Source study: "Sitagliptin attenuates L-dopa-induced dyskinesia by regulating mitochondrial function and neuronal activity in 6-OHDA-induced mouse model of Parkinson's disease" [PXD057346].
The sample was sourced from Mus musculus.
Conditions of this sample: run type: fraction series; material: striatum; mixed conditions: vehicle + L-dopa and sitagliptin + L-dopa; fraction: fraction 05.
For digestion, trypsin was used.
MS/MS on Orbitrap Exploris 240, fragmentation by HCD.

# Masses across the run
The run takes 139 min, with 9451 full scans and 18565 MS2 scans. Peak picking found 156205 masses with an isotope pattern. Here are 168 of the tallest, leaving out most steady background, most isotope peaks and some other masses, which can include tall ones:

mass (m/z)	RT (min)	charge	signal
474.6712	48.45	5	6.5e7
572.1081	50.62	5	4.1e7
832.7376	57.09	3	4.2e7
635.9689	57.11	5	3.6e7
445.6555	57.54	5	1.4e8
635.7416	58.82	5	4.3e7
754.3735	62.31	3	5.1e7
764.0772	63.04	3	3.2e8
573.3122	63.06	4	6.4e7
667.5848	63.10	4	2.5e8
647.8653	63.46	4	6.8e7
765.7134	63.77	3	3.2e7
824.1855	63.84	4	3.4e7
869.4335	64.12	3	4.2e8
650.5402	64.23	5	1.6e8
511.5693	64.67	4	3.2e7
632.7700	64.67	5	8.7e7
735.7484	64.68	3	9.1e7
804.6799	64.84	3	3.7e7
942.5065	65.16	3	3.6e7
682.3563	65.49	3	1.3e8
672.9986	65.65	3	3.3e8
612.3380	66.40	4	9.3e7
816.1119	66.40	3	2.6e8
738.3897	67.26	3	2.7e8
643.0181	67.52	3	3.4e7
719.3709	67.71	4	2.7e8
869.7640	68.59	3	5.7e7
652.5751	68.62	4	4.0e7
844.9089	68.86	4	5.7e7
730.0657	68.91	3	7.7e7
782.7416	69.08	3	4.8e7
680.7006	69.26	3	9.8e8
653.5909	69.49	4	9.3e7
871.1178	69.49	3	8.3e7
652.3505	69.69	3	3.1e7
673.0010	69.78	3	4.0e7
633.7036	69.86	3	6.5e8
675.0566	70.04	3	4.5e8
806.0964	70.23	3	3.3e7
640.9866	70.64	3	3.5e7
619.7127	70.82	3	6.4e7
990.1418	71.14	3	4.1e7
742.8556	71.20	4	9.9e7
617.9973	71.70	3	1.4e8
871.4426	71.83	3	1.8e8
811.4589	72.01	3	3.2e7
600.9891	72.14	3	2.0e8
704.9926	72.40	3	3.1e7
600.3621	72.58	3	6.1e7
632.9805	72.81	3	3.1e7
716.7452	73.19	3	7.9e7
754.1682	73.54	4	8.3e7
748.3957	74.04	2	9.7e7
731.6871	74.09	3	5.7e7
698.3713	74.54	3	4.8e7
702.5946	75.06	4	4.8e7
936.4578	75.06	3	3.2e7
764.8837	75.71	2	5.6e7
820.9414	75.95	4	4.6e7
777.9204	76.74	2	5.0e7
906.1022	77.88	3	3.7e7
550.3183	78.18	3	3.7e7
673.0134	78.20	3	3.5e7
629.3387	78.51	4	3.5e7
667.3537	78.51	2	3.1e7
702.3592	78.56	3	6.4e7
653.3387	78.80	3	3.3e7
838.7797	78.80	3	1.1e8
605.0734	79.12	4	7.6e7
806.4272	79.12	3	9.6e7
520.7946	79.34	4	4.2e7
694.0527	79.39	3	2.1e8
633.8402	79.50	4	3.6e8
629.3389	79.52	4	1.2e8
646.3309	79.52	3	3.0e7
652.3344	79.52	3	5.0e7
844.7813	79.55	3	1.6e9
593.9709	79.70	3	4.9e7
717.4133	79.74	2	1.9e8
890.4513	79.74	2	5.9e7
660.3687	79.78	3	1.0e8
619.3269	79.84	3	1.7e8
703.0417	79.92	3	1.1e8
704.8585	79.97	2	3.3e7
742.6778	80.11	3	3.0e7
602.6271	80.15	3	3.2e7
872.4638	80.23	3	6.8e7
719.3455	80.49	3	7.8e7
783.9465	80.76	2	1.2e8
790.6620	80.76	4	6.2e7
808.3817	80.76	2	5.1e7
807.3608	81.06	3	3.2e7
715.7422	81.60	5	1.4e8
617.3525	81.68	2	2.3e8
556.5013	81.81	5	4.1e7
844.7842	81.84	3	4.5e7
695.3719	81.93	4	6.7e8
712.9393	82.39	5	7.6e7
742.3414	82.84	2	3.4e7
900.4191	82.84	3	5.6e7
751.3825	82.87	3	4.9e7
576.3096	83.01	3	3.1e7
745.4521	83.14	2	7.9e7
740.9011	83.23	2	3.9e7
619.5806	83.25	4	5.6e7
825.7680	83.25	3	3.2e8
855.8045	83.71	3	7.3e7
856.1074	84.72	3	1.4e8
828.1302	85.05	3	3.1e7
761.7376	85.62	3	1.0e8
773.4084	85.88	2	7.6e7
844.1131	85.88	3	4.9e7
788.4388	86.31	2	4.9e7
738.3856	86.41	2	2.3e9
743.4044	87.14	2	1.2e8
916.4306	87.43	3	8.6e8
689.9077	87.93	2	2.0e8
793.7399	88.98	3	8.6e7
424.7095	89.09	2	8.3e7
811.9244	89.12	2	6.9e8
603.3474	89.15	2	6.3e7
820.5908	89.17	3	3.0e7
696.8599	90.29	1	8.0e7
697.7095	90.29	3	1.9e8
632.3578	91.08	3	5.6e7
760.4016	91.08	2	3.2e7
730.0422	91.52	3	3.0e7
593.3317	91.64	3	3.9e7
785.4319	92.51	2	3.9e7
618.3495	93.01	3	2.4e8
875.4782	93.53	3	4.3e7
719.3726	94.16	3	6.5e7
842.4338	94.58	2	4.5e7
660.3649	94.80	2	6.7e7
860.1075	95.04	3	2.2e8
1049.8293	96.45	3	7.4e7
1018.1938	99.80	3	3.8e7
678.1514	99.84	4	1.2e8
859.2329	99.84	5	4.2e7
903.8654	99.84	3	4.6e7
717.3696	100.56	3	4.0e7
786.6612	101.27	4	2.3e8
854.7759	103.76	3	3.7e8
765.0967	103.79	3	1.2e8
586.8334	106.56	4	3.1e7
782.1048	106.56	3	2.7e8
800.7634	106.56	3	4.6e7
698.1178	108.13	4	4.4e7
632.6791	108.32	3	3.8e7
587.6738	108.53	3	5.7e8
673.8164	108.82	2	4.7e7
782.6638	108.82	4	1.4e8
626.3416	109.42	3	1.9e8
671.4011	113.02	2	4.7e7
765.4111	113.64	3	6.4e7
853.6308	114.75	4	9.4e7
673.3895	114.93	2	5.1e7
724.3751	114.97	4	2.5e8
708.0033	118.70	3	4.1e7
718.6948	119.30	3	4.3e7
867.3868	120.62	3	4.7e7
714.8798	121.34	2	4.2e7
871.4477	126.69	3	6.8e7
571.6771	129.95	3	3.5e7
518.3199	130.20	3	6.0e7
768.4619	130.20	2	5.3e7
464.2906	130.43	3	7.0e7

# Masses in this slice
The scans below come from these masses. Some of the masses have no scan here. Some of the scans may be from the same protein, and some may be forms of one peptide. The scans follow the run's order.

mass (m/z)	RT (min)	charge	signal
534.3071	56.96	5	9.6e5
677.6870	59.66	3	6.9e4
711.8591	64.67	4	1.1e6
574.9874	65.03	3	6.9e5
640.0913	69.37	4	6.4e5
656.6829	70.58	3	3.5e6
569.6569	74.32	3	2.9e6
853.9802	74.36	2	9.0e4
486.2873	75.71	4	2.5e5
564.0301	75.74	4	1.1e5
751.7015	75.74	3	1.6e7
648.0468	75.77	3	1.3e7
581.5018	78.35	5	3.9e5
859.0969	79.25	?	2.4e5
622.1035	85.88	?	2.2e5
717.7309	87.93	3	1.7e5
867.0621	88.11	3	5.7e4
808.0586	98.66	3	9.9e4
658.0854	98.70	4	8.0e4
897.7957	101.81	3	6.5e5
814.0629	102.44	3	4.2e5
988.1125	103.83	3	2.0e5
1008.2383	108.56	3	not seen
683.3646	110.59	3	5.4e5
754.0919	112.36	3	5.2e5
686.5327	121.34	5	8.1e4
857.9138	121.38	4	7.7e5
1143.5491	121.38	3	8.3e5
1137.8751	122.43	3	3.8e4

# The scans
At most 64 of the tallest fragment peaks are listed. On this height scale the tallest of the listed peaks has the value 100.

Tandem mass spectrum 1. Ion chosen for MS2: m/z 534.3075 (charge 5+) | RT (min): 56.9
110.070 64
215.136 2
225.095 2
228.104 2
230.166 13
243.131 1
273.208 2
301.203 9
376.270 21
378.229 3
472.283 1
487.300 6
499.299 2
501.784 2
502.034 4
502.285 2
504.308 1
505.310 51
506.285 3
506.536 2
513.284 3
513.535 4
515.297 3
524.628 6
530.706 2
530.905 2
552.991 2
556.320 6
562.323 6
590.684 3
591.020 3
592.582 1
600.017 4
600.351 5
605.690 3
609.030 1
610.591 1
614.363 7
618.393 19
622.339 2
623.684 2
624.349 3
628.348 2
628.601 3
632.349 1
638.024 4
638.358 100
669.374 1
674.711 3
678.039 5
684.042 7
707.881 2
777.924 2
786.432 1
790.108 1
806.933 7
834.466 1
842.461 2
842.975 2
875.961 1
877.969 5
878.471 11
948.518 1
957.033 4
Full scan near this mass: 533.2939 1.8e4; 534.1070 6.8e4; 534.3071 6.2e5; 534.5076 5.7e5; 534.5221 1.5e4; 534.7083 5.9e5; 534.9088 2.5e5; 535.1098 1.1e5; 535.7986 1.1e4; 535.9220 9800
Identified fragments: imm. H (110.07); int(EL-CO) (215.14); cleaved tag (230.17); int(EL) (243.13); a1 (273.21); b1 (301.20); y1 (376.27); y4^2 (378.23); y2-H2O (487.30); b3 (499.30); y2 (505.31); b10^3 (524.63); precursor-H2O^5 (530.71); precursor-NH3^5 (530.91); b4 (556.32); b11^3 (562.32); b12^3 (600.02); b12^3+i (600.35); y3 (618.39); b13^3 (638.36); b14^3 (684.04); b10-NH3^2 (777.92); b10^2 (786.43); b11-NH3^2 (834.47); b11^2 (842.98); b13-NH3^2 (948.52); b13^2 (957.03)
Rank 1: (tmt)-APTGPFK(tmt)REELLDHLEK(tmt)
Assignment confidence: near certain
Next best: none

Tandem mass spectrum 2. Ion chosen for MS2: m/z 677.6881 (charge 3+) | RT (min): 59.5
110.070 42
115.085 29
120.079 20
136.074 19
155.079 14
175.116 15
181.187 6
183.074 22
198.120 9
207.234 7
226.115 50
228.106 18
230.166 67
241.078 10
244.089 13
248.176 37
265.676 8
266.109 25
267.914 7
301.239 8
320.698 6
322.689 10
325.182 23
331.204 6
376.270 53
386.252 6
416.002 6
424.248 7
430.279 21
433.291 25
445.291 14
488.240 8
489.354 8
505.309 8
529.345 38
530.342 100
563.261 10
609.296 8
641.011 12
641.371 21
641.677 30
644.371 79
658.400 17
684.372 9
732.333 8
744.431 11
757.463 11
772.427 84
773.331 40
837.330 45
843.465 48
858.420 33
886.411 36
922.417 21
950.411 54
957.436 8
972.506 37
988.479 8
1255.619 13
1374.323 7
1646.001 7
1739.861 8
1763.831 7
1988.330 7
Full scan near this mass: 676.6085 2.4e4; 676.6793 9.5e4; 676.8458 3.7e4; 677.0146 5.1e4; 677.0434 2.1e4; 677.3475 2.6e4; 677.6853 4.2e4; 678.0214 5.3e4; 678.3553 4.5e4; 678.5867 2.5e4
Identified fragments: cleaved tag (230.17); y3^2 (265.68); int(PQV) (325.18); y1 (376.27); int(PQVV) (424.25); y2 (433.29); y3 (530.34); b3 (563.26); y4-NH3 (641.37); y4 (658.40); y5 (757.46); b6-CH4SO (773.33); b6 (837.33); b7-CH4SO (886.41); a7 (922.42); b7 (950.41)
Rank 1: (tmt)-M(ox)ADC(cam)GGLPQVVQPGK(tmt)
Assignment confidence: near certain
Next best: none

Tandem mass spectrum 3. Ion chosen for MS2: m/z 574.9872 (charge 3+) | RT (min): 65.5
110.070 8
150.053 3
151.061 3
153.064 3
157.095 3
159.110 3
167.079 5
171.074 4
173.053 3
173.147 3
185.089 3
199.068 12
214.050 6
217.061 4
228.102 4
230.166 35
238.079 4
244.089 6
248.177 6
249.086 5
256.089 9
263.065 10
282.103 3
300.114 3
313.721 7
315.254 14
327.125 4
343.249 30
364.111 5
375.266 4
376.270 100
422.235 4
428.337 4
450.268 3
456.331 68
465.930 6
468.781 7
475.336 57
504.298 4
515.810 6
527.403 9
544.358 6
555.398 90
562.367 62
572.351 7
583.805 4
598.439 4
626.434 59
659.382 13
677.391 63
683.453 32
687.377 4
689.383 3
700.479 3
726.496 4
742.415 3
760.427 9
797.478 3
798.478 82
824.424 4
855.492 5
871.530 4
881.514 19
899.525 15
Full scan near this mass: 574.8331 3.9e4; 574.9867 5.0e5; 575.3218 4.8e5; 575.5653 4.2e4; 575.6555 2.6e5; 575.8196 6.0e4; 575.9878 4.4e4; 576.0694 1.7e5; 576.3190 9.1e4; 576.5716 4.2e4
Identified fragments: int(GD) (173.05); cleaved tag (230.17); int(AGD) (244.09); int(TM(ox)) (249.09); int(M(ox)D) (263.07); a1 (315.25); b1 (343.25); int(DTM(ox)) (364.11); y1 (376.27); a2 (428.34); b2 (456.33); y2 (475.34); a3 (527.40); y3-H2O (544.36); b3 (555.40); y3 (562.37); a4 (598.44); b4 (626.43); y4-H2O (659.38); y4 (677.39); b5 (683.45); y5-CH4SO (760.43); b6 (798.48); y5 (824.42); a7 (871.53); b7-H2O (881.51); b7 (899.53)
Rank 1: (tmt)-ILVAGDTM(ox)DSVK(tmt)
Assignment confidence: near certain
Next best: none

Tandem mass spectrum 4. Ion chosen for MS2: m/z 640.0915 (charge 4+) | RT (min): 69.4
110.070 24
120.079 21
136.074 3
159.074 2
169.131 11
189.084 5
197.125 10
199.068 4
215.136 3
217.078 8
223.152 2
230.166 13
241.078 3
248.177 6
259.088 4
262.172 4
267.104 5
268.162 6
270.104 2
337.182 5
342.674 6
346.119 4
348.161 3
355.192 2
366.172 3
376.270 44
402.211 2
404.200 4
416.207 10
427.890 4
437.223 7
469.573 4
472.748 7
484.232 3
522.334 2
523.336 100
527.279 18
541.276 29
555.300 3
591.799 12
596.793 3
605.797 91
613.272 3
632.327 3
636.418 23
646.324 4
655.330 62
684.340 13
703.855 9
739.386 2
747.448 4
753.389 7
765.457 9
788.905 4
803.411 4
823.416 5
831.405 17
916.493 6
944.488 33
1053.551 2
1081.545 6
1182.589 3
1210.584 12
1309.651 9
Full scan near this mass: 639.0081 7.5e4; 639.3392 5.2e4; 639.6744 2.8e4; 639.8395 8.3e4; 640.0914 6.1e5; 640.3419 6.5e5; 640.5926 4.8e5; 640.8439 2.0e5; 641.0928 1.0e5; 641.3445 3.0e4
Identified fragments: imm. H (110.07); imm. F (120.08); int(AS) (159.07); int(VP-CO) (169.13); int(SE-CO) (189.08); int(VP) (197.13); int(SE-H2O) (199.07); int(SE) (217.08); cleaved tag (230.17); int(EE-H2O) (241.08); int(EE) (259.09); y2^2 (262.17); int(HE) (267.10); int(PVA) (268.16); b4^2 (342.67); int(SEE) (346.12); int(HEV-H2O) (348.16); int(PVAS) (355.19); int(HEV) (366.17); y1 (376.27); b8^3 (404.20); b5^2 (416.21); b9^3 (437.22); b10^3 (469.57); b6^2 (472.75); int(PVASE) (484.23); y2 (523.34); b7^2 (541.28); b3 (555.30); b8-H2O^2 (596.79); b8^2 (605.80); int(PVASEE) (613.27); y3 (636.42); b9-H2O^2 (646.32); b9^2 (655.33); b4 (684.34); b10^2 (703.86); y4-H2O (747.45); b11^2 (753.39); y4 (765.46); b12^2 (788.91); a5 (803.41); b13-H2O^2 (823.42); b5 (831.41); a6 (916.49); b6 (944.49); a7 (1053.55); b7 (1081.55); a8 (1182.59); b8 (1210.58); b9 (1309.65)
Rank 1: (tmt)-STHEFLHEVPVASEEIFK(tmt)
Assignment confidence: near certain
Next best: none

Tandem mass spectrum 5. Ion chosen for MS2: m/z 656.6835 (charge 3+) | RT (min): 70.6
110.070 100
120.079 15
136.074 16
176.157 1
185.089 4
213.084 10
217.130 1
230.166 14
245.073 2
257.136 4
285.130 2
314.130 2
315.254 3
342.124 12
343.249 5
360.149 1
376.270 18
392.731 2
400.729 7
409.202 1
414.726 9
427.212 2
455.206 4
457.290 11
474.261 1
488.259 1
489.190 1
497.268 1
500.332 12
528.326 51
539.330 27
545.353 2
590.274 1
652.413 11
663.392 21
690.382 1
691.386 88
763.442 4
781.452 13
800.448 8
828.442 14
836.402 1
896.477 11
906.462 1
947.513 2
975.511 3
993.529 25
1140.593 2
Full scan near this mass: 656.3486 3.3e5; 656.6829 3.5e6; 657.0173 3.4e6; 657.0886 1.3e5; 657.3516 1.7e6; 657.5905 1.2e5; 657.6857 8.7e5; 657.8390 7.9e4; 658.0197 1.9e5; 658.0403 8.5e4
Identified fragments: imm. H (110.07); imm. F (120.08); imm. Y (136.07); int(PD-CO) (185.09); int(PD) (213.08); cleaved tag (230.17); int(DE) (245.07); int(HF-CO) (257.14); int(HF) (285.13); a1 (315.25); int(PDE) (342.12); b1 (343.25); int(FPD) (360.15); y1 (376.27); b5^2 (414.73); int(PDEL) (455.21); b2 (457.29); b6^2 (488.26); int(FPDE) (489.19); y6^2 (497.27); a3 (500.33); b3 (528.33); y2 (539.33); y3 (652.41); a4 (663.39); b4 (691.39); y4-H2O (763.44); y4 (781.45); a5 (800.45); b5 (828.44); y5 (896.48); a6 (947.51); b6 (975.51); y6 (993.53); y7 (1140.59)
Rank 1: (tmt)-INAYHFPDELYK(tmt)
Assignment confidence: near certain
Next best: none

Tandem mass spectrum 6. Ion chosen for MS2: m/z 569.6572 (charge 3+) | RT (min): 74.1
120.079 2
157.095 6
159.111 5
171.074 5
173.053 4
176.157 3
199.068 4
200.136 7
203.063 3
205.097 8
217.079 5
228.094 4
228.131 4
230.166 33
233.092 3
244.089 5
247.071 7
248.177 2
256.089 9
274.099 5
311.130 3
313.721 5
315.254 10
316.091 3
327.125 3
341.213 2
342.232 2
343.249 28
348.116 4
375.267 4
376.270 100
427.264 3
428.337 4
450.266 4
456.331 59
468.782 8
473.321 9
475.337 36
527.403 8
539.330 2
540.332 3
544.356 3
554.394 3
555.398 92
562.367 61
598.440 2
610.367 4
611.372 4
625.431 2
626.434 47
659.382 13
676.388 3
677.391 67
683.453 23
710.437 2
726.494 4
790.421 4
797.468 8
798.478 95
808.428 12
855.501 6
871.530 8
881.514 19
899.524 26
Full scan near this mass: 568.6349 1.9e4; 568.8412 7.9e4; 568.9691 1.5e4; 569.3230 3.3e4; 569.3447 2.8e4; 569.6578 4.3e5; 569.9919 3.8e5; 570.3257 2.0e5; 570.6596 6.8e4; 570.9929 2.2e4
Relative to scan 3, the neutral mass is about 15.99 Da lighter. The peaks in common include that scan's b4, b5, b6, b7, y1, y2, y3 and y4. Moved by the same mass: scan 3's y5 to 808.43.
Identified fragments: int(GD) (173.05); int(DT-H2O) (199.07); int(DS) (203.06); int(TM-CO) (205.10); int(DT) (217.08); int(VAG) (228.13); cleaved tag (230.17); int(TM) (233.09); int(AGD) (244.09); int(MD) (247.07); int(GDT-H2O) (256.09); int(GDT) (274.10); a1 (315.25); int(LVAG) (341.21); b1 (343.25); int(DTM) (348.12); y1 (376.27); a2 (428.34); b2 (456.33); y2 (475.34); a3 (527.40); y3-H2O (544.36); b3 (555.40); y3 (562.37); a4 (598.44); b4 (626.43); y4-H2O (659.38); y4 (677.39); b5 (683.45); y5-H2O (790.42); b6 (798.48); y5 (808.43); a7 (871.53); b7-H2O (881.51); b7 (899.52)
Rank 1: (tmt)-ILVAGDTMDSVK(tmt)
Assignment confidence: near certain
Next best: none

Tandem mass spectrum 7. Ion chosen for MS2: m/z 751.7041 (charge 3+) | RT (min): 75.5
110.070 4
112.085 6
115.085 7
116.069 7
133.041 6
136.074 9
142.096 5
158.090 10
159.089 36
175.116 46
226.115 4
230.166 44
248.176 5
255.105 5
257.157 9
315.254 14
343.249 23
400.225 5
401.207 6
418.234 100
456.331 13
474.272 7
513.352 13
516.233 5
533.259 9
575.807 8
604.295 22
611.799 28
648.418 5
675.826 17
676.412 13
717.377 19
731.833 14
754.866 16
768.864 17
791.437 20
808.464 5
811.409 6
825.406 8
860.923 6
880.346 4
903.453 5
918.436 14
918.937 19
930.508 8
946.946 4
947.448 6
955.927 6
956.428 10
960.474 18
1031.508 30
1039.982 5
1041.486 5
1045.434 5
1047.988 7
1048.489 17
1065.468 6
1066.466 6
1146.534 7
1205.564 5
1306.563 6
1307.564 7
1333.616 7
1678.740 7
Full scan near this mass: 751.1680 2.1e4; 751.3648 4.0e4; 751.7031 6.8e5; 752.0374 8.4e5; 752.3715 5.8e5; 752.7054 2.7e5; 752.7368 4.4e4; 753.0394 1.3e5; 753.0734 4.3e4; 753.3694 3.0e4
Identified fragments: imm. R-NH3 (112.09); imm. C(cam) (133.04); imm. Y (136.07); y1-NH3 (158.09); imm. W (159.09); y1 (175.12); cleaved tag (230.17); y2-NH3 (257.16); a1 (315.25); b1 (343.25); y4-H2O (400.23); y4-NH3 (401.21); y4 (418.23); b2 (456.33); b6^2 (474.27); b3 (513.35); y5-NH3 (516.23); y5 (533.26); y6 (604.30); b8^2 (611.80); a4 (648.42); b10^2 (675.83); b4 (676.41); y7 (717.38); y13^2 (731.83); b11^2 (768.86); b5 (791.44); b12^2 (825.41); b13^2 (860.92); y8 (903.45); b14^2 (918.44); b14^2+i (918.94); b6-NH3 (930.51); b15^2 (946.95); b15^2+i (947.45); y17^2 (955.93); y17^2+i (956.43); y9 (960.47); y10 (1031.51); y11 (1146.53); b8-NH3 (1205.56); y12 (1306.56); y12+i (1307.56); b10-NH3 (1333.62)
Rank 1: (tmt)-LLGYDRC(cam)DAGWLADGSVR
Assignment confidence: near certain
Next best: none

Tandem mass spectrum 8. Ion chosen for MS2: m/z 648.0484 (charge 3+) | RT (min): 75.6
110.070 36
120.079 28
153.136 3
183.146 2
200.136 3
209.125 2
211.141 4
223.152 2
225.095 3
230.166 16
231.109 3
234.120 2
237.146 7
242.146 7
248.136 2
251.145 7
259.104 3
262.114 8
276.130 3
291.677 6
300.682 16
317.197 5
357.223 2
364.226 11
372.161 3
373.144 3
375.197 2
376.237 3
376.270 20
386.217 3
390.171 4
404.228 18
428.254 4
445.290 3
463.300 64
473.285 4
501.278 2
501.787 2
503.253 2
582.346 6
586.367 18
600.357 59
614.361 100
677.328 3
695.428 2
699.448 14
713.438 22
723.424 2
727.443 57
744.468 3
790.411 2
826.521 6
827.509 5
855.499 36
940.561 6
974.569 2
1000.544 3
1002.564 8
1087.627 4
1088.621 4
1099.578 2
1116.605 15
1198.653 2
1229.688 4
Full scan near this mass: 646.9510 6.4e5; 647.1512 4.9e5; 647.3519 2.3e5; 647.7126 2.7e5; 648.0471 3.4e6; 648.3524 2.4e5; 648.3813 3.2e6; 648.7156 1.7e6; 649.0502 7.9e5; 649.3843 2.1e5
Identified fragments: imm. H (110.07); imm. F (120.08); int(PL-CO) (183.15); int(PL) (211.14); y2-H2O^2 (223.15); int(HS) (225.10); cleaved tag (230.17); int(FN-CO) (234.12); int(IQ) (242.15); int(QF-CO) (248.14); int(LH) (251.15); int(FN) (262.11); int(QF) (276.13); y3-H2O^2 (291.68); y3^2 (300.68); b1 (317.20); y4^2 (357.22); int(LLH) (364.23); int(FNL) (375.20); a2 (376.24); y1 (376.27); b2-H2O (386.22); int(QFN) (390.17); b2 (404.23); y2-H2O (445.29); y2 (463.30); a3 (473.29); b3 (501.28); int(IQFN) (503.25); y3-H2O (582.35); a4 (586.37); y3 (600.36); b4 (614.36); y4-H2O (695.43); a5 (699.45); y4 (713.44); b5 (727.44); y5 (826.52); a6 (827.51); b6 (855.50); y6 (940.56); a7 (974.57); b7 (1002.56); y7 (1087.63); y7+i (1088.62); b8-NH3 (1099.58); b8 (1116.61); y8-NH3 (1198.65); b9 (1229.69)
Rank 1: (tmt)-SSPLIQFNLLHSK(tmt)
Assignment confidence: near certain
Next best: none

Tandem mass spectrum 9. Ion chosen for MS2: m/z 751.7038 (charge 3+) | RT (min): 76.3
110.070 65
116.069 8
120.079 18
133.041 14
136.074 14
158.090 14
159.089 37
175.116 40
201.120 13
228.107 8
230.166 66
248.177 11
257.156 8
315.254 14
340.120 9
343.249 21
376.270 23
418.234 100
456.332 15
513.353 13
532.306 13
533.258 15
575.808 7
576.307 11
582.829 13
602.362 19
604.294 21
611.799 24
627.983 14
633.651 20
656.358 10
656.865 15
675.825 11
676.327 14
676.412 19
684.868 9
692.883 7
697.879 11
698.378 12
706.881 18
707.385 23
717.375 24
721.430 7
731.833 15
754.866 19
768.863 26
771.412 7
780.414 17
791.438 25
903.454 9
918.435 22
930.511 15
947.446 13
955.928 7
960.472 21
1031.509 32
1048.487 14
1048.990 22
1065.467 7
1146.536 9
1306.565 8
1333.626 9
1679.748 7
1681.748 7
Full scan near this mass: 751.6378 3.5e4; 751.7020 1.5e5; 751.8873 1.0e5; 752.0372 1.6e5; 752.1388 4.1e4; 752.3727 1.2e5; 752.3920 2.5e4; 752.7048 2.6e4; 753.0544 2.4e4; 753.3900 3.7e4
Same precursor as scan 7. The peaks in common include scan 7's y7, y8, y9, y10, y11, y12, y13^2 and y17^2.
Identified fragments: imm. C(cam) (133.04); imm. Y (136.07); y1-NH3 (158.09); imm. W (159.09); y1 (175.12); cleaved tag (230.17); y2-NH3 (257.16); a1 (315.25); b1 (343.25); y4 (418.23); b2 (456.33); b3 (513.35); y5 (533.26); y6 (604.29); b8^2 (611.80); b10^2 (675.83); b10^2+i (676.33); b4 (676.41); y7 (717.38); y13^2 (731.83); b11^2 (768.86); b5 (791.44); y8 (903.45); b14^2 (918.44); b6-NH3 (930.51); y17^2 (955.93); y9 (960.47); y10 (1031.51); y11 (1146.54); y12 (1306.57); b10-NH3 (1333.63)
Rank 1: (tmt)-LLGYDRC(cam)DAGWLADGSVR
Assignment confidence: near certain
Next best: none

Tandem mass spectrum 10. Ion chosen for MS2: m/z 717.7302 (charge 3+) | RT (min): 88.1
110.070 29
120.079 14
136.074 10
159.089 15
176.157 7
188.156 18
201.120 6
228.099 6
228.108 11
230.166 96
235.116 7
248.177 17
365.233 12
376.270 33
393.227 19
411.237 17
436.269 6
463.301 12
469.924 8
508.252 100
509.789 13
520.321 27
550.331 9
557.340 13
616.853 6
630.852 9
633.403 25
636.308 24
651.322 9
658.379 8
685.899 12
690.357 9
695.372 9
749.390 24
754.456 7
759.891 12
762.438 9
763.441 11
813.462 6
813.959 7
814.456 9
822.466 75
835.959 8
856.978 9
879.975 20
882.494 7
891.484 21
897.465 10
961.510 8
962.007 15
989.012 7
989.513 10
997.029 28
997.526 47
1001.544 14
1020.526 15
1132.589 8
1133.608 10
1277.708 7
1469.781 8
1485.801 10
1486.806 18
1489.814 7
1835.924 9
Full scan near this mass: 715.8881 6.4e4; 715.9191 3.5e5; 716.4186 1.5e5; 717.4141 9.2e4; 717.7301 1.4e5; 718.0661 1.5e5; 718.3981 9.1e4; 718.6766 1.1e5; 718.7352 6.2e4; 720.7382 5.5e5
Identified fragments: imm. Y (136.07); cleaved tag (230.17); a1 (365.23); y1 (376.27); b1 (393.23); y2 (463.30); b2 (508.25); b6^2 (509.79); y3 (520.32); b8^2 (630.85); y4 (633.40); b3 (636.31); b9^2 (695.37); b4 (749.39); b10^2 (759.89); y5 (762.44); y12-H2O^2 (813.46); y12-NH3^2 (813.96); y12-NH3^2+i (814.46); y12^2 (822.47); y13^2 (879.98); y6 (891.48); b6-NH3 (1001.54); y7 (1020.53); y8 (1133.61)
Rank 1: (tmt)-YN(deam)QILRIEEELGSK(tmt)
Assignment confidence: near certain
Next best: none

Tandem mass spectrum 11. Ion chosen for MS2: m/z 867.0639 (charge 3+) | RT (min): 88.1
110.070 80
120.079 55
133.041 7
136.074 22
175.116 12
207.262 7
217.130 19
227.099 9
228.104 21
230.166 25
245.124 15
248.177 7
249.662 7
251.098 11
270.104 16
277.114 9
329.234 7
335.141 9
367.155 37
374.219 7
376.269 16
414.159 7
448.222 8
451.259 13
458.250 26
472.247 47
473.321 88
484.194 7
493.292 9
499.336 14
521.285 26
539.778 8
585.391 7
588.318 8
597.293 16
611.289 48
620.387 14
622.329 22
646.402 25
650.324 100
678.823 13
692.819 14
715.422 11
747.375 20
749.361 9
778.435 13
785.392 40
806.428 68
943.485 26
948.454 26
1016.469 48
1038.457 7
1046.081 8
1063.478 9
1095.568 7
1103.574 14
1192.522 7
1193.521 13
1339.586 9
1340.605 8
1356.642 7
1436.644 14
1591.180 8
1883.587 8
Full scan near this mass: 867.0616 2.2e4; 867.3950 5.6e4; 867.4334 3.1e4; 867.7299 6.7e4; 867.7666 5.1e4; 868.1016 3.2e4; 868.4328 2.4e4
Identified fragments: imm. H (110.07); imm. F (120.08); imm. Y (136.07); y1 (175.12); cleaved tag (230.17); int(PGD) (270.10); int(S(-h2o)QH) (335.14); int(PPGD) (367.16); b2 (374.22); int(S(-h2o)QHI) (448.22); y3 (451.26); a3 (493.29); b3 (521.29); y4 (588.32); a4 (622.33); b4 (650.32); b5 (747.38); y6 (785.39); y7 (948.45); b8 (1016.47); y8 (1063.48); y9 (1192.52); y10 (1339.59); y11 (1436.64)
Rank 1: (tmt)-SGFEPPGDFPFEDYS(-h2o)QHIYR
Assignment confidence: very likely
Next best: none

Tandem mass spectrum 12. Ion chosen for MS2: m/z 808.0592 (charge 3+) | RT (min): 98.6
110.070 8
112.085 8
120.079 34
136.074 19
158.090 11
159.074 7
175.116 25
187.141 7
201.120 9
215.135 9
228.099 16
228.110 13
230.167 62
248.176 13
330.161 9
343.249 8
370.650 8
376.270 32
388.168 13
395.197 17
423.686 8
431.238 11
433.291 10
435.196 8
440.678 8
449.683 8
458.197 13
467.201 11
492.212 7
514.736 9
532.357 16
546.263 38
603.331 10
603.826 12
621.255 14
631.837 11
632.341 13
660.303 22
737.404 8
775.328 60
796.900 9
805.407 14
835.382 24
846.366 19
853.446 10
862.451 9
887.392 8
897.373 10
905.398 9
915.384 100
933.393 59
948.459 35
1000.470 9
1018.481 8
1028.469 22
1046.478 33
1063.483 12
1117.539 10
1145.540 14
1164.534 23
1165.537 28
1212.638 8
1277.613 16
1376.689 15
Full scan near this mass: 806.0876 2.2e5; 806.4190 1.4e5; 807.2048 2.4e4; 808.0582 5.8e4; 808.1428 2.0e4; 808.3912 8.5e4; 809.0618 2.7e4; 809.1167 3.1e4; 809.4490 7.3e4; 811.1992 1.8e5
Identified fragments: imm. R-NH3 (112.09); imm. Y (136.07); y1-NH3 (158.09); int(AS) (159.07); y1 (175.12); int(IT-CO) (187.14); int(SL) (201.12); int(IT) (215.14); cleaved tag (230.17); int(ITD) (330.16); y3 (395.20); b3 (431.24); y4 (492.21); b4 (546.26); y5 (621.26); b5 (660.30); b6 (775.33); y7 (835.38); b7 (846.37); a8 (905.40); b8-H2O (915.38); b8 (933.39); y8 (948.46); a9 (1018.48); b9-H2O (1028.47); b9 (1046.48); y9 (1063.48); b10 (1145.54); y10 (1164.53); y10+i (1165.54); y11 (1277.61); y12 (1376.69)
Rank 1: (tmt)-GGSDNDASLVITDLTLED(-h2o)YGR
Assignment confidence: likely
Next best: none

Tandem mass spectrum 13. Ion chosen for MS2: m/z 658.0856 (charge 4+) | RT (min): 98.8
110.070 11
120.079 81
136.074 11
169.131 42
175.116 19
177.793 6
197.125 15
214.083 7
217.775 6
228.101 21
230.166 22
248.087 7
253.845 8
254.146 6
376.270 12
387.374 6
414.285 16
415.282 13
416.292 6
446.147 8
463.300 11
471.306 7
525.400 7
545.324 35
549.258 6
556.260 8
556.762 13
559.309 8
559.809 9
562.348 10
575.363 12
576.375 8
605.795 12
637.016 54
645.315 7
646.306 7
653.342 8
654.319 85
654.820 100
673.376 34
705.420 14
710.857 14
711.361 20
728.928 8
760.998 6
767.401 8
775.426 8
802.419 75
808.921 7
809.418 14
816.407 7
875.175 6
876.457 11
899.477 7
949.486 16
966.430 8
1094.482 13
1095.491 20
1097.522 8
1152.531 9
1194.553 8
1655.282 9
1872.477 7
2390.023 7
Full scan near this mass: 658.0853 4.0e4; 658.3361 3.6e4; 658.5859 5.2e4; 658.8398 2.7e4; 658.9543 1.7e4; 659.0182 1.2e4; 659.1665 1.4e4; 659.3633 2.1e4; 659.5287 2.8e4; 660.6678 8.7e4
Identified fragments: imm. F (120.08); y1 (175.12); cleaved tag (230.17); int(PVG) (254.15); b2 (414.29); b3 (545.32); y10^2 (556.26); y11^2 (605.80); y12^2 (654.32); y12^2+i (654.82); b4 (673.38); y13^2 (710.86); y13^2+i (711.36); y14^2 (767.40); b5 (802.42); b6 (949.49); y8-NH3 (966.43); y10-NH3 (1094.48)
Rank 1: (tmt)-LAMQEFM(ox)ILPVGASSFREAMR
Assignment confidence: near certain
Next best: none

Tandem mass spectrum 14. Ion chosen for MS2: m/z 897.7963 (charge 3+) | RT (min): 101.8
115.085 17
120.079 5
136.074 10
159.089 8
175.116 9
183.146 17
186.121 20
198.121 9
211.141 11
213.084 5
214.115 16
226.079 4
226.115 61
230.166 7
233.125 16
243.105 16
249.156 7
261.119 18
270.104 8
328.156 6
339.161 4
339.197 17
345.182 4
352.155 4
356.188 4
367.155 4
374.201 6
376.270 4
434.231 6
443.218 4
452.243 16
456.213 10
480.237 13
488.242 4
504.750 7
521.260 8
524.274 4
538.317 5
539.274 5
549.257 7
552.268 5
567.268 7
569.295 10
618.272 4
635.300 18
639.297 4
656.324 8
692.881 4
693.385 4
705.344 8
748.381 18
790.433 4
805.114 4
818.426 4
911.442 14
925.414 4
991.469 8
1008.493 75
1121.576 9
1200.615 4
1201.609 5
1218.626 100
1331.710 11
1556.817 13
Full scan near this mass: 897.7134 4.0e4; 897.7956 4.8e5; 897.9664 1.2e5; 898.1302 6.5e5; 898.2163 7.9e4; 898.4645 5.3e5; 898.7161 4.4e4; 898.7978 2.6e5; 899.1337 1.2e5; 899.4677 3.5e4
Identified fragments: imm. Y (136.07); y1 (175.12); int(PL-CO) (183.15); a2 (186.12); int(PQ-CO) (198.12); int(PL) (211.14); int(PD) (213.08); b2 (214.12); int(PQ) (226.12); int(PY-CO) (233.13); int(NQ) (243.11); int(PY) (261.12); int(PDG) (270.10); b3 (328.16); int(LPQ) (339.20); int(NQL) (356.19); int(PDGP) (367.16); int(LPY) (374.20); y4 (434.23); int(NQLS) (443.22); b4 (456.21); int(PDGPL) (480.24); int(PYIN) (488.24); y9^2 (504.75); y5 (521.26); b5-NH3 (552.27); b5 (569.30); y6-NH3 (618.27); y6 (635.30); b6-NH3 (639.30); b6 (656.32); y7 (748.38); y8 (911.44); b9 (925.41); y9-NH3 (991.47); y9 (1008.49); y10 (1121.58); y11-H2O (1200.62); y11-NH3 (1201.61); y11 (1218.63); y12 (1331.71); y14 (1556.82)
Rank 1: NVNQLSPDGPLPQLPLPYINSSATR
Assignment confidence: near certain
Next best: none

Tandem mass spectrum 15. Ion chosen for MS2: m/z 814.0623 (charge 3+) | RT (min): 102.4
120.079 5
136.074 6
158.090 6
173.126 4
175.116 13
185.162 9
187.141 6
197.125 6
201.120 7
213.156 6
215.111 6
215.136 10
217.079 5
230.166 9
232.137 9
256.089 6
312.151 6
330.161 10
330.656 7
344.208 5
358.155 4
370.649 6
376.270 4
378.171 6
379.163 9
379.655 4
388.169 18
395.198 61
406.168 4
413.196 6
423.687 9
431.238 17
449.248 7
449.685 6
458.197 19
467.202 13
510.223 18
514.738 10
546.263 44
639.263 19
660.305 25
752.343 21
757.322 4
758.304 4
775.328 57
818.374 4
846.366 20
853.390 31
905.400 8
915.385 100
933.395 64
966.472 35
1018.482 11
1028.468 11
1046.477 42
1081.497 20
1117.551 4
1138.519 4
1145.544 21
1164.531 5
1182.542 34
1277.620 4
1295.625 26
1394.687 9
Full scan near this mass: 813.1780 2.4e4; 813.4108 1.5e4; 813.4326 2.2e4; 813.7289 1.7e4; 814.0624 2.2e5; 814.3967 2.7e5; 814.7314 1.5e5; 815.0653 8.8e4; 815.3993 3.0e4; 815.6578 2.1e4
Identified fragments: imm. Y (136.07); y1-NH3 (158.09); int(SL-CO) (173.13); y1 (175.12); int(LV-CO) (185.16); int(IT-CO) (187.14); int(IT-H2O) (197.13); int(SL) (201.12); int(LV) (213.16); y2-NH3 (215.11); int(IT) (215.14); int(TD) (217.08); cleaved tag (230.17); y2 (232.14); int(ITD-H2O) (312.15); int(ITD) (330.16); b2 (344.21); int(LED) (358.16); y3-NH3 (378.17); y3 (395.20); b3 (431.24); y4 (510.22); b4 (546.26); y5 (639.26); b5 (660.31); y6 (752.34); b6-H2O (757.32); b6-NH3 (758.30); b6 (775.33); a7 (818.37); b7 (846.37); y7 (853.39); a8 (905.40); b8-H2O (915.39); b8 (933.40); y8 (966.47); a9 (1018.48); b9-H2O (1028.47); b9 (1046.48); y9 (1081.50); a10 (1117.55); b10 (1145.54); y10-H2O (1164.53); y10 (1182.54); y11-H2O (1277.62); y11 (1295.63); y12 (1394.69)
Rank 1: (tmt)-GGSDNDASLVITDLTLEDYGR
Assignment confidence: near certain
Next best: none

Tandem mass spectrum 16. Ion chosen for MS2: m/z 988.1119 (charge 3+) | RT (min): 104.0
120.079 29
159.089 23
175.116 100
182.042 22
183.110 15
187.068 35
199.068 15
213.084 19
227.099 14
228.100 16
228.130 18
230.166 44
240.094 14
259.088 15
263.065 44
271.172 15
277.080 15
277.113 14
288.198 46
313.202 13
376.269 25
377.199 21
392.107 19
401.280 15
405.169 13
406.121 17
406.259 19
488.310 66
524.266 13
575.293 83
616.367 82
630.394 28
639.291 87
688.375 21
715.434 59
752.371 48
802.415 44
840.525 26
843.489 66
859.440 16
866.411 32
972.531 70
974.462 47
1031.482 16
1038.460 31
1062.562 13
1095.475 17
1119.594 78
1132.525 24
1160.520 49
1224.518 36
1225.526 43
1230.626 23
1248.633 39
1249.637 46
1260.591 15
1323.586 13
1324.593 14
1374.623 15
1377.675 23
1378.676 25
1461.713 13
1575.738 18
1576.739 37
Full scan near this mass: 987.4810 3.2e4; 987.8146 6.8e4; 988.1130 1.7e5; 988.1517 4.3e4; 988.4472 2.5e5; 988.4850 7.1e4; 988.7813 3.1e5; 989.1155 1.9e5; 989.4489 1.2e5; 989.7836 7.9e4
Identified fragments: imm. F (120.08); y1 (175.12); int(GE) (187.07); int(LN) (228.13); cleaved tag (230.17); int(EE) (259.09); int(DM(ox)) (263.07); y2-NH3 (271.17); int(M(ox)E) (277.08); int(EF) (277.11); y2 (288.20); b1 (377.20); int(DM(ox)E) (392.11); y3 (401.28); int(FEQ) (405.17); int(M(ox)EE) (406.12); y4 (488.31); b2 (524.27); b3-CH4SO (575.29); y5 (616.37); b3 (639.29); b4-CH4SO (688.38); y6 (715.43); b4 (752.37); b5-CH4SO (802.42); y7 (843.49); b6-CH4SO (859.44); b5 (866.41); y8 (972.53); b7-CH4SO (974.46); b8-CH4SO (1031.48); b7 (1038.46); b8 (1095.48); y9 (1119.59); b9-CH4SO (1160.52); b9 (1224.52); b9+i (1225.53); y10-H2O (1230.63); y10 (1248.63); y10+i (1249.64); b10 (1323.59); b10+i (1324.59); b11-CH4SO (1374.62); y11 (1377.68); y11+i (1378.68); y13-CH4SO (1575.74)
Rank 1: (tmt)-M(ox)FDLNGDGEVDM(ox)EEFEQVQSIIR
Assignment confidence: near certain
Next best: none

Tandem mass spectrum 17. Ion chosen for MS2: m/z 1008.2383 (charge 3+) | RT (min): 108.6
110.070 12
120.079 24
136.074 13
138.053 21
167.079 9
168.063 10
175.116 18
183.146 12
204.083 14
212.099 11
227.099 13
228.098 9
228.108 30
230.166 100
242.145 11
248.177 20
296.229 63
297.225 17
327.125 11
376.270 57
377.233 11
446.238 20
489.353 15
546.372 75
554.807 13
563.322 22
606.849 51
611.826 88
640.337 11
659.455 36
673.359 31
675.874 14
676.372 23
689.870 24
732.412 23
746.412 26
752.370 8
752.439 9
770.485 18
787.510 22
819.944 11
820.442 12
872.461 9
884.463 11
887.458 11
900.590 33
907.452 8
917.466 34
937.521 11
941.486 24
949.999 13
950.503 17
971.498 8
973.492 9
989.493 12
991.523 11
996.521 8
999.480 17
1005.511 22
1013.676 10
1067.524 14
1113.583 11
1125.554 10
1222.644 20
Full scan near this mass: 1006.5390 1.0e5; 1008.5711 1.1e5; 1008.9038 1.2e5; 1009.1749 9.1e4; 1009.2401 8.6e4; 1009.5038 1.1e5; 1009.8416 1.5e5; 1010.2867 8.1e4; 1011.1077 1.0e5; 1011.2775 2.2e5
Identified fragments: imm. F (120.08); cleaved tag (230.17); int(QL) (242.15); y1 (376.27); b1 (377.23); y2 (489.35); y3 (546.37); b5^2 (554.81); b6^2 (611.83); b7^2 (640.34); y4 (659.46); b8^2 (689.87); b9^2 (746.41); y5-NH3 (770.49); y5 (787.51); b10^2 (819.94); b10^2+i (820.44); b11^2 (884.46); y6 (900.59); b12^2 (941.49); b13^2 (1005.51); y7 (1013.68); b6 (1222.64)
Rank 1: (tmt)-FVC(cam)K(tmt)N(deam)NGVLFENQLLQIGLK(tmt)
Assignment confidence: toss-up
Next best: (tmt)-FVC(cam)K(tmt)NN(deam)GVLFENQLLQIGLK(tmt) (toss-up)
Positional isomers that this scan does not fully resolve.

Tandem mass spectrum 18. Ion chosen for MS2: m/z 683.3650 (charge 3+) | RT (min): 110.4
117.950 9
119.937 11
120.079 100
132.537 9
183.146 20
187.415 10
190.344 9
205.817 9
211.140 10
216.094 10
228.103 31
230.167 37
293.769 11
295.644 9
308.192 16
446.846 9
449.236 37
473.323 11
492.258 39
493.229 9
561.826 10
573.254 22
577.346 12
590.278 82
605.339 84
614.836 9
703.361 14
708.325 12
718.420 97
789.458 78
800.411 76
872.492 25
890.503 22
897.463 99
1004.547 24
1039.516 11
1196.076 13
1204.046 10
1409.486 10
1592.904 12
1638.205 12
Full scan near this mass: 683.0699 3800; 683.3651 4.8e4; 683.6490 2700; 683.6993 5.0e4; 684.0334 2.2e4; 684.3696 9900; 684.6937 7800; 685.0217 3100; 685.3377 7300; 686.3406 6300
Identified fragments: imm. F (120.08); int(PL-CO) (183.15); int(PL) (211.14); int(TN) (216.09); cleaved tag (230.17); y6^2 (295.64); int(PPL) (308.19); y9^2 (449.24); b2 (492.26); y5 (493.23); y6-NH3 (573.25); a3 (577.35); y6 (590.28); b3 (605.34); y7 (703.36); b4 (718.42); b5 (789.46); y8 (800.41); b6-H2O (872.49); b6 (890.50); y9 (897.46); b7 (1004.55)
Rank 1: (tmt)-FDLLATNFPPLPGSSSR
Assignment confidence: near certain
Next best: none

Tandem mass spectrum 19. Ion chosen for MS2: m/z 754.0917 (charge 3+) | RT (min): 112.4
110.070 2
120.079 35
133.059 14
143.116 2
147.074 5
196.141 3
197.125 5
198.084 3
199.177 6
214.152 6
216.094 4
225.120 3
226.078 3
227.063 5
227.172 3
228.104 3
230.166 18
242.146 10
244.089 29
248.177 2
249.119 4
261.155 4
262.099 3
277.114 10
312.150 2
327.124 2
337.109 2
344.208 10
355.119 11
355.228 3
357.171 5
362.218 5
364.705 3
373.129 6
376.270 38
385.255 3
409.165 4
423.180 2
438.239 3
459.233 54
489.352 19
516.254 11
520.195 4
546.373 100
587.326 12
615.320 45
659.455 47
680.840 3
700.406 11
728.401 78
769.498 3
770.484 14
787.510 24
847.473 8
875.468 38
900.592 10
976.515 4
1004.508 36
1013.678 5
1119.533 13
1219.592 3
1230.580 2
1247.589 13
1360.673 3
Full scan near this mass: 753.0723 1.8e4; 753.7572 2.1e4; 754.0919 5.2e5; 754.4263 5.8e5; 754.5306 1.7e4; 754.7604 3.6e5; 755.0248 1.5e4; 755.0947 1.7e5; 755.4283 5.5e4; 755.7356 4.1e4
Identified fragments: imm. F (120.08); int(LL-CO) (199.18); int(QL-CO) (214.15); int(N(deam)Q-CO) (216.09); int(LL) (227.17); cleaved tag (230.17); int(QL) (242.15); int(N(deam)Q) (244.09); int(FE-CO) (249.12); int(LF) (261.16); int(FE) (277.11); b1 (344.21); int(EN(deam)Q-H2O) (355.12); int(QLL) (355.23); int(N(deam)QL) (357.17); int(EN(deam)Q) (373.13); y1 (376.27); b2 (459.23); y2 (489.35); b3 (516.25); int(FEN(deam)Q) (520.20); y3 (546.37); a4 (587.33); b4 (615.32); y4 (659.46); a5 (700.41); b5 (728.40); y5-NH3 (770.48); y5 (787.51); a6 (847.47); b6 (875.47); y6 (900.59); a7 (976.52); b7 (1004.51); y7 (1013.68); b8 (1119.53); a9 (1219.59); b9 (1247.59); b10 (1360.67)
Rank 1: (tmt)-NN(deam)GVLFEN(deam)QLLQIGLK(tmt)
Assignment confidence: near certain
Next best: none

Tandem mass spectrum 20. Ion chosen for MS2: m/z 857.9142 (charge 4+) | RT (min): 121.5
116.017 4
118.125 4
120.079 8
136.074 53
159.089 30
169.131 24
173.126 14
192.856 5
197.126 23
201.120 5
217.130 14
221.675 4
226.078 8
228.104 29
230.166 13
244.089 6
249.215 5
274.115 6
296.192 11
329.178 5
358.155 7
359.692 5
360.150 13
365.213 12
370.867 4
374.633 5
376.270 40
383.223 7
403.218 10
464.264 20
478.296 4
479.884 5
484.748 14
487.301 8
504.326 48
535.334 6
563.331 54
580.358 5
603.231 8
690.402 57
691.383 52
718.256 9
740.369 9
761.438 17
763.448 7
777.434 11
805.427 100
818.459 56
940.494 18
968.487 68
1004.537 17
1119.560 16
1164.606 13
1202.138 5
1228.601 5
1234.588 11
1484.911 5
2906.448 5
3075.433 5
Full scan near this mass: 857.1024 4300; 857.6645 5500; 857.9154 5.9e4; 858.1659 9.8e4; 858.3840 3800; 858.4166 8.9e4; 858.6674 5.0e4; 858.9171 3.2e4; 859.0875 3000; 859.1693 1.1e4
Identified fragments: imm. F (120.08); imm. Y (136.07); imm. W (159.09); int(PV-CO) (169.13); int(SI-CO) (173.13); int(PV) (197.13); int(SI) (201.12); cleaved tag (230.17); int(DQ) (244.09); int(PVV) (296.19); int(IED) (358.16); int(DPF) (360.15); y1 (376.27); int(PVVS) (383.22); b2 (464.26); y2-NH3 (487.30); y2 (504.33); a3 (535.33); b3 (563.33); int(PFDQD) (603.23); y3 (690.40); b4 (691.38); int(PFDQDD) (718.26); y4 (761.44); a5 (777.43); b5 (805.43); y5 (818.46); a6 (940.49); b6 (968.49); y6 (1004.54); y7 (1119.56); b8 (1164.61); y8 (1234.59)
Rank 1: (tmt)-SFVQNYPVVSIEDPFDQDDWGAWQK(tmt)
Assignment confidence: near certain
Next best: none

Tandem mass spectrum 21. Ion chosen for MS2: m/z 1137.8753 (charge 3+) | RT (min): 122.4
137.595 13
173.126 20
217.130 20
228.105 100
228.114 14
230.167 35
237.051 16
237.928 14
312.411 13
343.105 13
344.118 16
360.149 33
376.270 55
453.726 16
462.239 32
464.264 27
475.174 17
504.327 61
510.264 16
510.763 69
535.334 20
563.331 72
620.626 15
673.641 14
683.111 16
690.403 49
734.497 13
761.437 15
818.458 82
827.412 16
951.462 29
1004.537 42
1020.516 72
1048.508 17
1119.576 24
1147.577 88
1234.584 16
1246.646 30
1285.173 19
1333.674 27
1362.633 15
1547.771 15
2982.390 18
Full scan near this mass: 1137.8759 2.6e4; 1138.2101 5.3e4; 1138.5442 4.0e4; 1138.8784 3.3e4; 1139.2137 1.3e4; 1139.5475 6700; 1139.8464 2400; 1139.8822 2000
Relative to scan 20, this peptide measures about 17.02 Da lighter. Shared peaks include scan 20's b3, y1, y2, y3, y4, y5, y6 and y8. Moved by the same mass: that scan's b6 to 951.46, b8 to 1147.58.
Identified fragments: cleaved tag (230.17); int(DPF) (360.15); y1 (376.27); b2 (464.26); int(DPFD) (475.17); y2 (504.33); a3 (535.33); b3 (563.33); y3 (690.40); y4 (761.44); y5 (818.46); b6 (951.46); y6 (1004.54); a7 (1020.52); b7 (1048.51); b8 (1147.58); y8 (1234.58); b9 (1246.65); b10 (1333.67); y9 (1362.63)
Rank 1: (tmt)-SFVQN(-nh3)YPVVSIEDPFDQDDWGAWQK(tmt)
Assignment confidence: toss-up
Next best: (tmt)-SFVQ(-nh3)NYPVVSIEDPFDQDDWGAWQK(tmt) (long shot)
Positional isomers that this scan does not fully resolve.

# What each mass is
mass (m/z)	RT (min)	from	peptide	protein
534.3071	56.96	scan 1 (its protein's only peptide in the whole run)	(tmt)-APTGPFK(tmt)REELLDHLEK(tmt)	Tmod1 (rests on one peptide)
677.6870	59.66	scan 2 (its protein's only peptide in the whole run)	(tmt)-M(ox)ADC(cam)GGLPQVVQPGK(tmt)	Ndrg3 (rests on one peptide)
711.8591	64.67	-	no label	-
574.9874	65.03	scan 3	(tmt)-ILVAGDTM(ox)DSVK(tmt)	Ap2a2
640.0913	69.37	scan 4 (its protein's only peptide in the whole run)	(tmt)-STHEFLHEVPVASEEIFK(tmt)	Vps16 (rests on one peptide)
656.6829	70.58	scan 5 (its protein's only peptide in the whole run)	(tmt)-INAYHFPDELYK(tmt)	Ufsp2 (rests on one peptide)
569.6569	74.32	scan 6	(tmt)-ILVAGDTMDSVK(tmt)	Ap2a2
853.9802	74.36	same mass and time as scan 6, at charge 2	(tmt)-ILVAGDTMDSVK(tmt)	Ap2a2
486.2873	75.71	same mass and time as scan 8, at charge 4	(tmt)-SSPLIQFNLLHSK(tmt)	Ap2a2
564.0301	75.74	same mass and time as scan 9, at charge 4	(tmt)-LLGYDRC(cam)DAGWLADGSVR	Hapln1
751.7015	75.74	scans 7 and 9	(tmt)-LLGYDRC(cam)DAGWLADGSVR	Hapln1
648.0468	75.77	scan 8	(tmt)-SSPLIQFNLLHSK(tmt)	Ap2a2
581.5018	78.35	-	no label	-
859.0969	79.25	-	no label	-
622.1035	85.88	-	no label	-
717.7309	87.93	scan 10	(tmt)-YN(deam)QILRIEEELGSK(tmt)	Eno1
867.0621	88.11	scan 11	(tmt)-SGFEPPGDFPFEDYS(-h2o)QHIYR	Fnbp1l
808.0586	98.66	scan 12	(tmt)-GGSDNDASLVITDLTLED(-h2o)YGR (uncertain)	Hapln1, if the peptide is right
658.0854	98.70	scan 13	(tmt)-LAMQEFM(ox)ILPVGASSFREAMR	Eno1
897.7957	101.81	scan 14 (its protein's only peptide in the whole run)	NVNQLSPDGPLPQLPLPYINSSATR	Trappc8 (rests on one peptide)
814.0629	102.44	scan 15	(tmt)-GGSDNDASLVITDLTLEDYGR	Hapln1
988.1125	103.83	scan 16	(tmt)-M(ox)FDLNGDGEVDM(ox)EEFEQVQSIIR	Micu1
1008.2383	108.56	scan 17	(tmt)-FVC(cam)K(tmt)N(deam)NGVLFENQLLQIGLK(tmt) (site uncertain)	Ap2a2
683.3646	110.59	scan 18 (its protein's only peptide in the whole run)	(tmt)-FDLLATNFPPLPGSSSR	Larp4 (rests on one peptide)
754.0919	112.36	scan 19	(tmt)-NN(deam)GVLFEN(deam)QLLQIGLK(tmt)	Ap2a2
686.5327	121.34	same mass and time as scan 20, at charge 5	(tmt)-SFVQNYPVVSIEDPFDQDDWGAWQK(tmt)	Eno1
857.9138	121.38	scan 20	(tmt)-SFVQNYPVVSIEDPFDQDDWGAWQK(tmt)	Eno1
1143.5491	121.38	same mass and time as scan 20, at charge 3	(tmt)-SFVQNYPVVSIEDPFDQDDWGAWQK(tmt)	Eno1
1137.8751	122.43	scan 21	(tmt)-SFVQN(-nh3)YPVVSIEDPFDQDDWGAWQK(tmt) (uncertain)	Eno1, if the peptide is right

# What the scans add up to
- Scans 3, 6, 8, 17 and 19: 4 peptides of AP-2 complex subunit alpha-2 (Ap2a2, P17427). These scans cover residues 154-165, 516-528 and 708-727 of its 938 residues.
- Scans 7, 9 and 15: 2 peptides of Hyaluronan and proteoglycan link protein 1 (Hapln1, Q9QUP5). These scans cover residues 118-138 and 300-317 of its 356 residues. Scan 12 may belong here too.
- Scans 10, 13 and 20: 3 peptides of Alpha-enolase (Eno1, P17182). These scans cover residues 163-183, 282-306 and 407-420 of its 434 residues. Scan 21 may belong here too.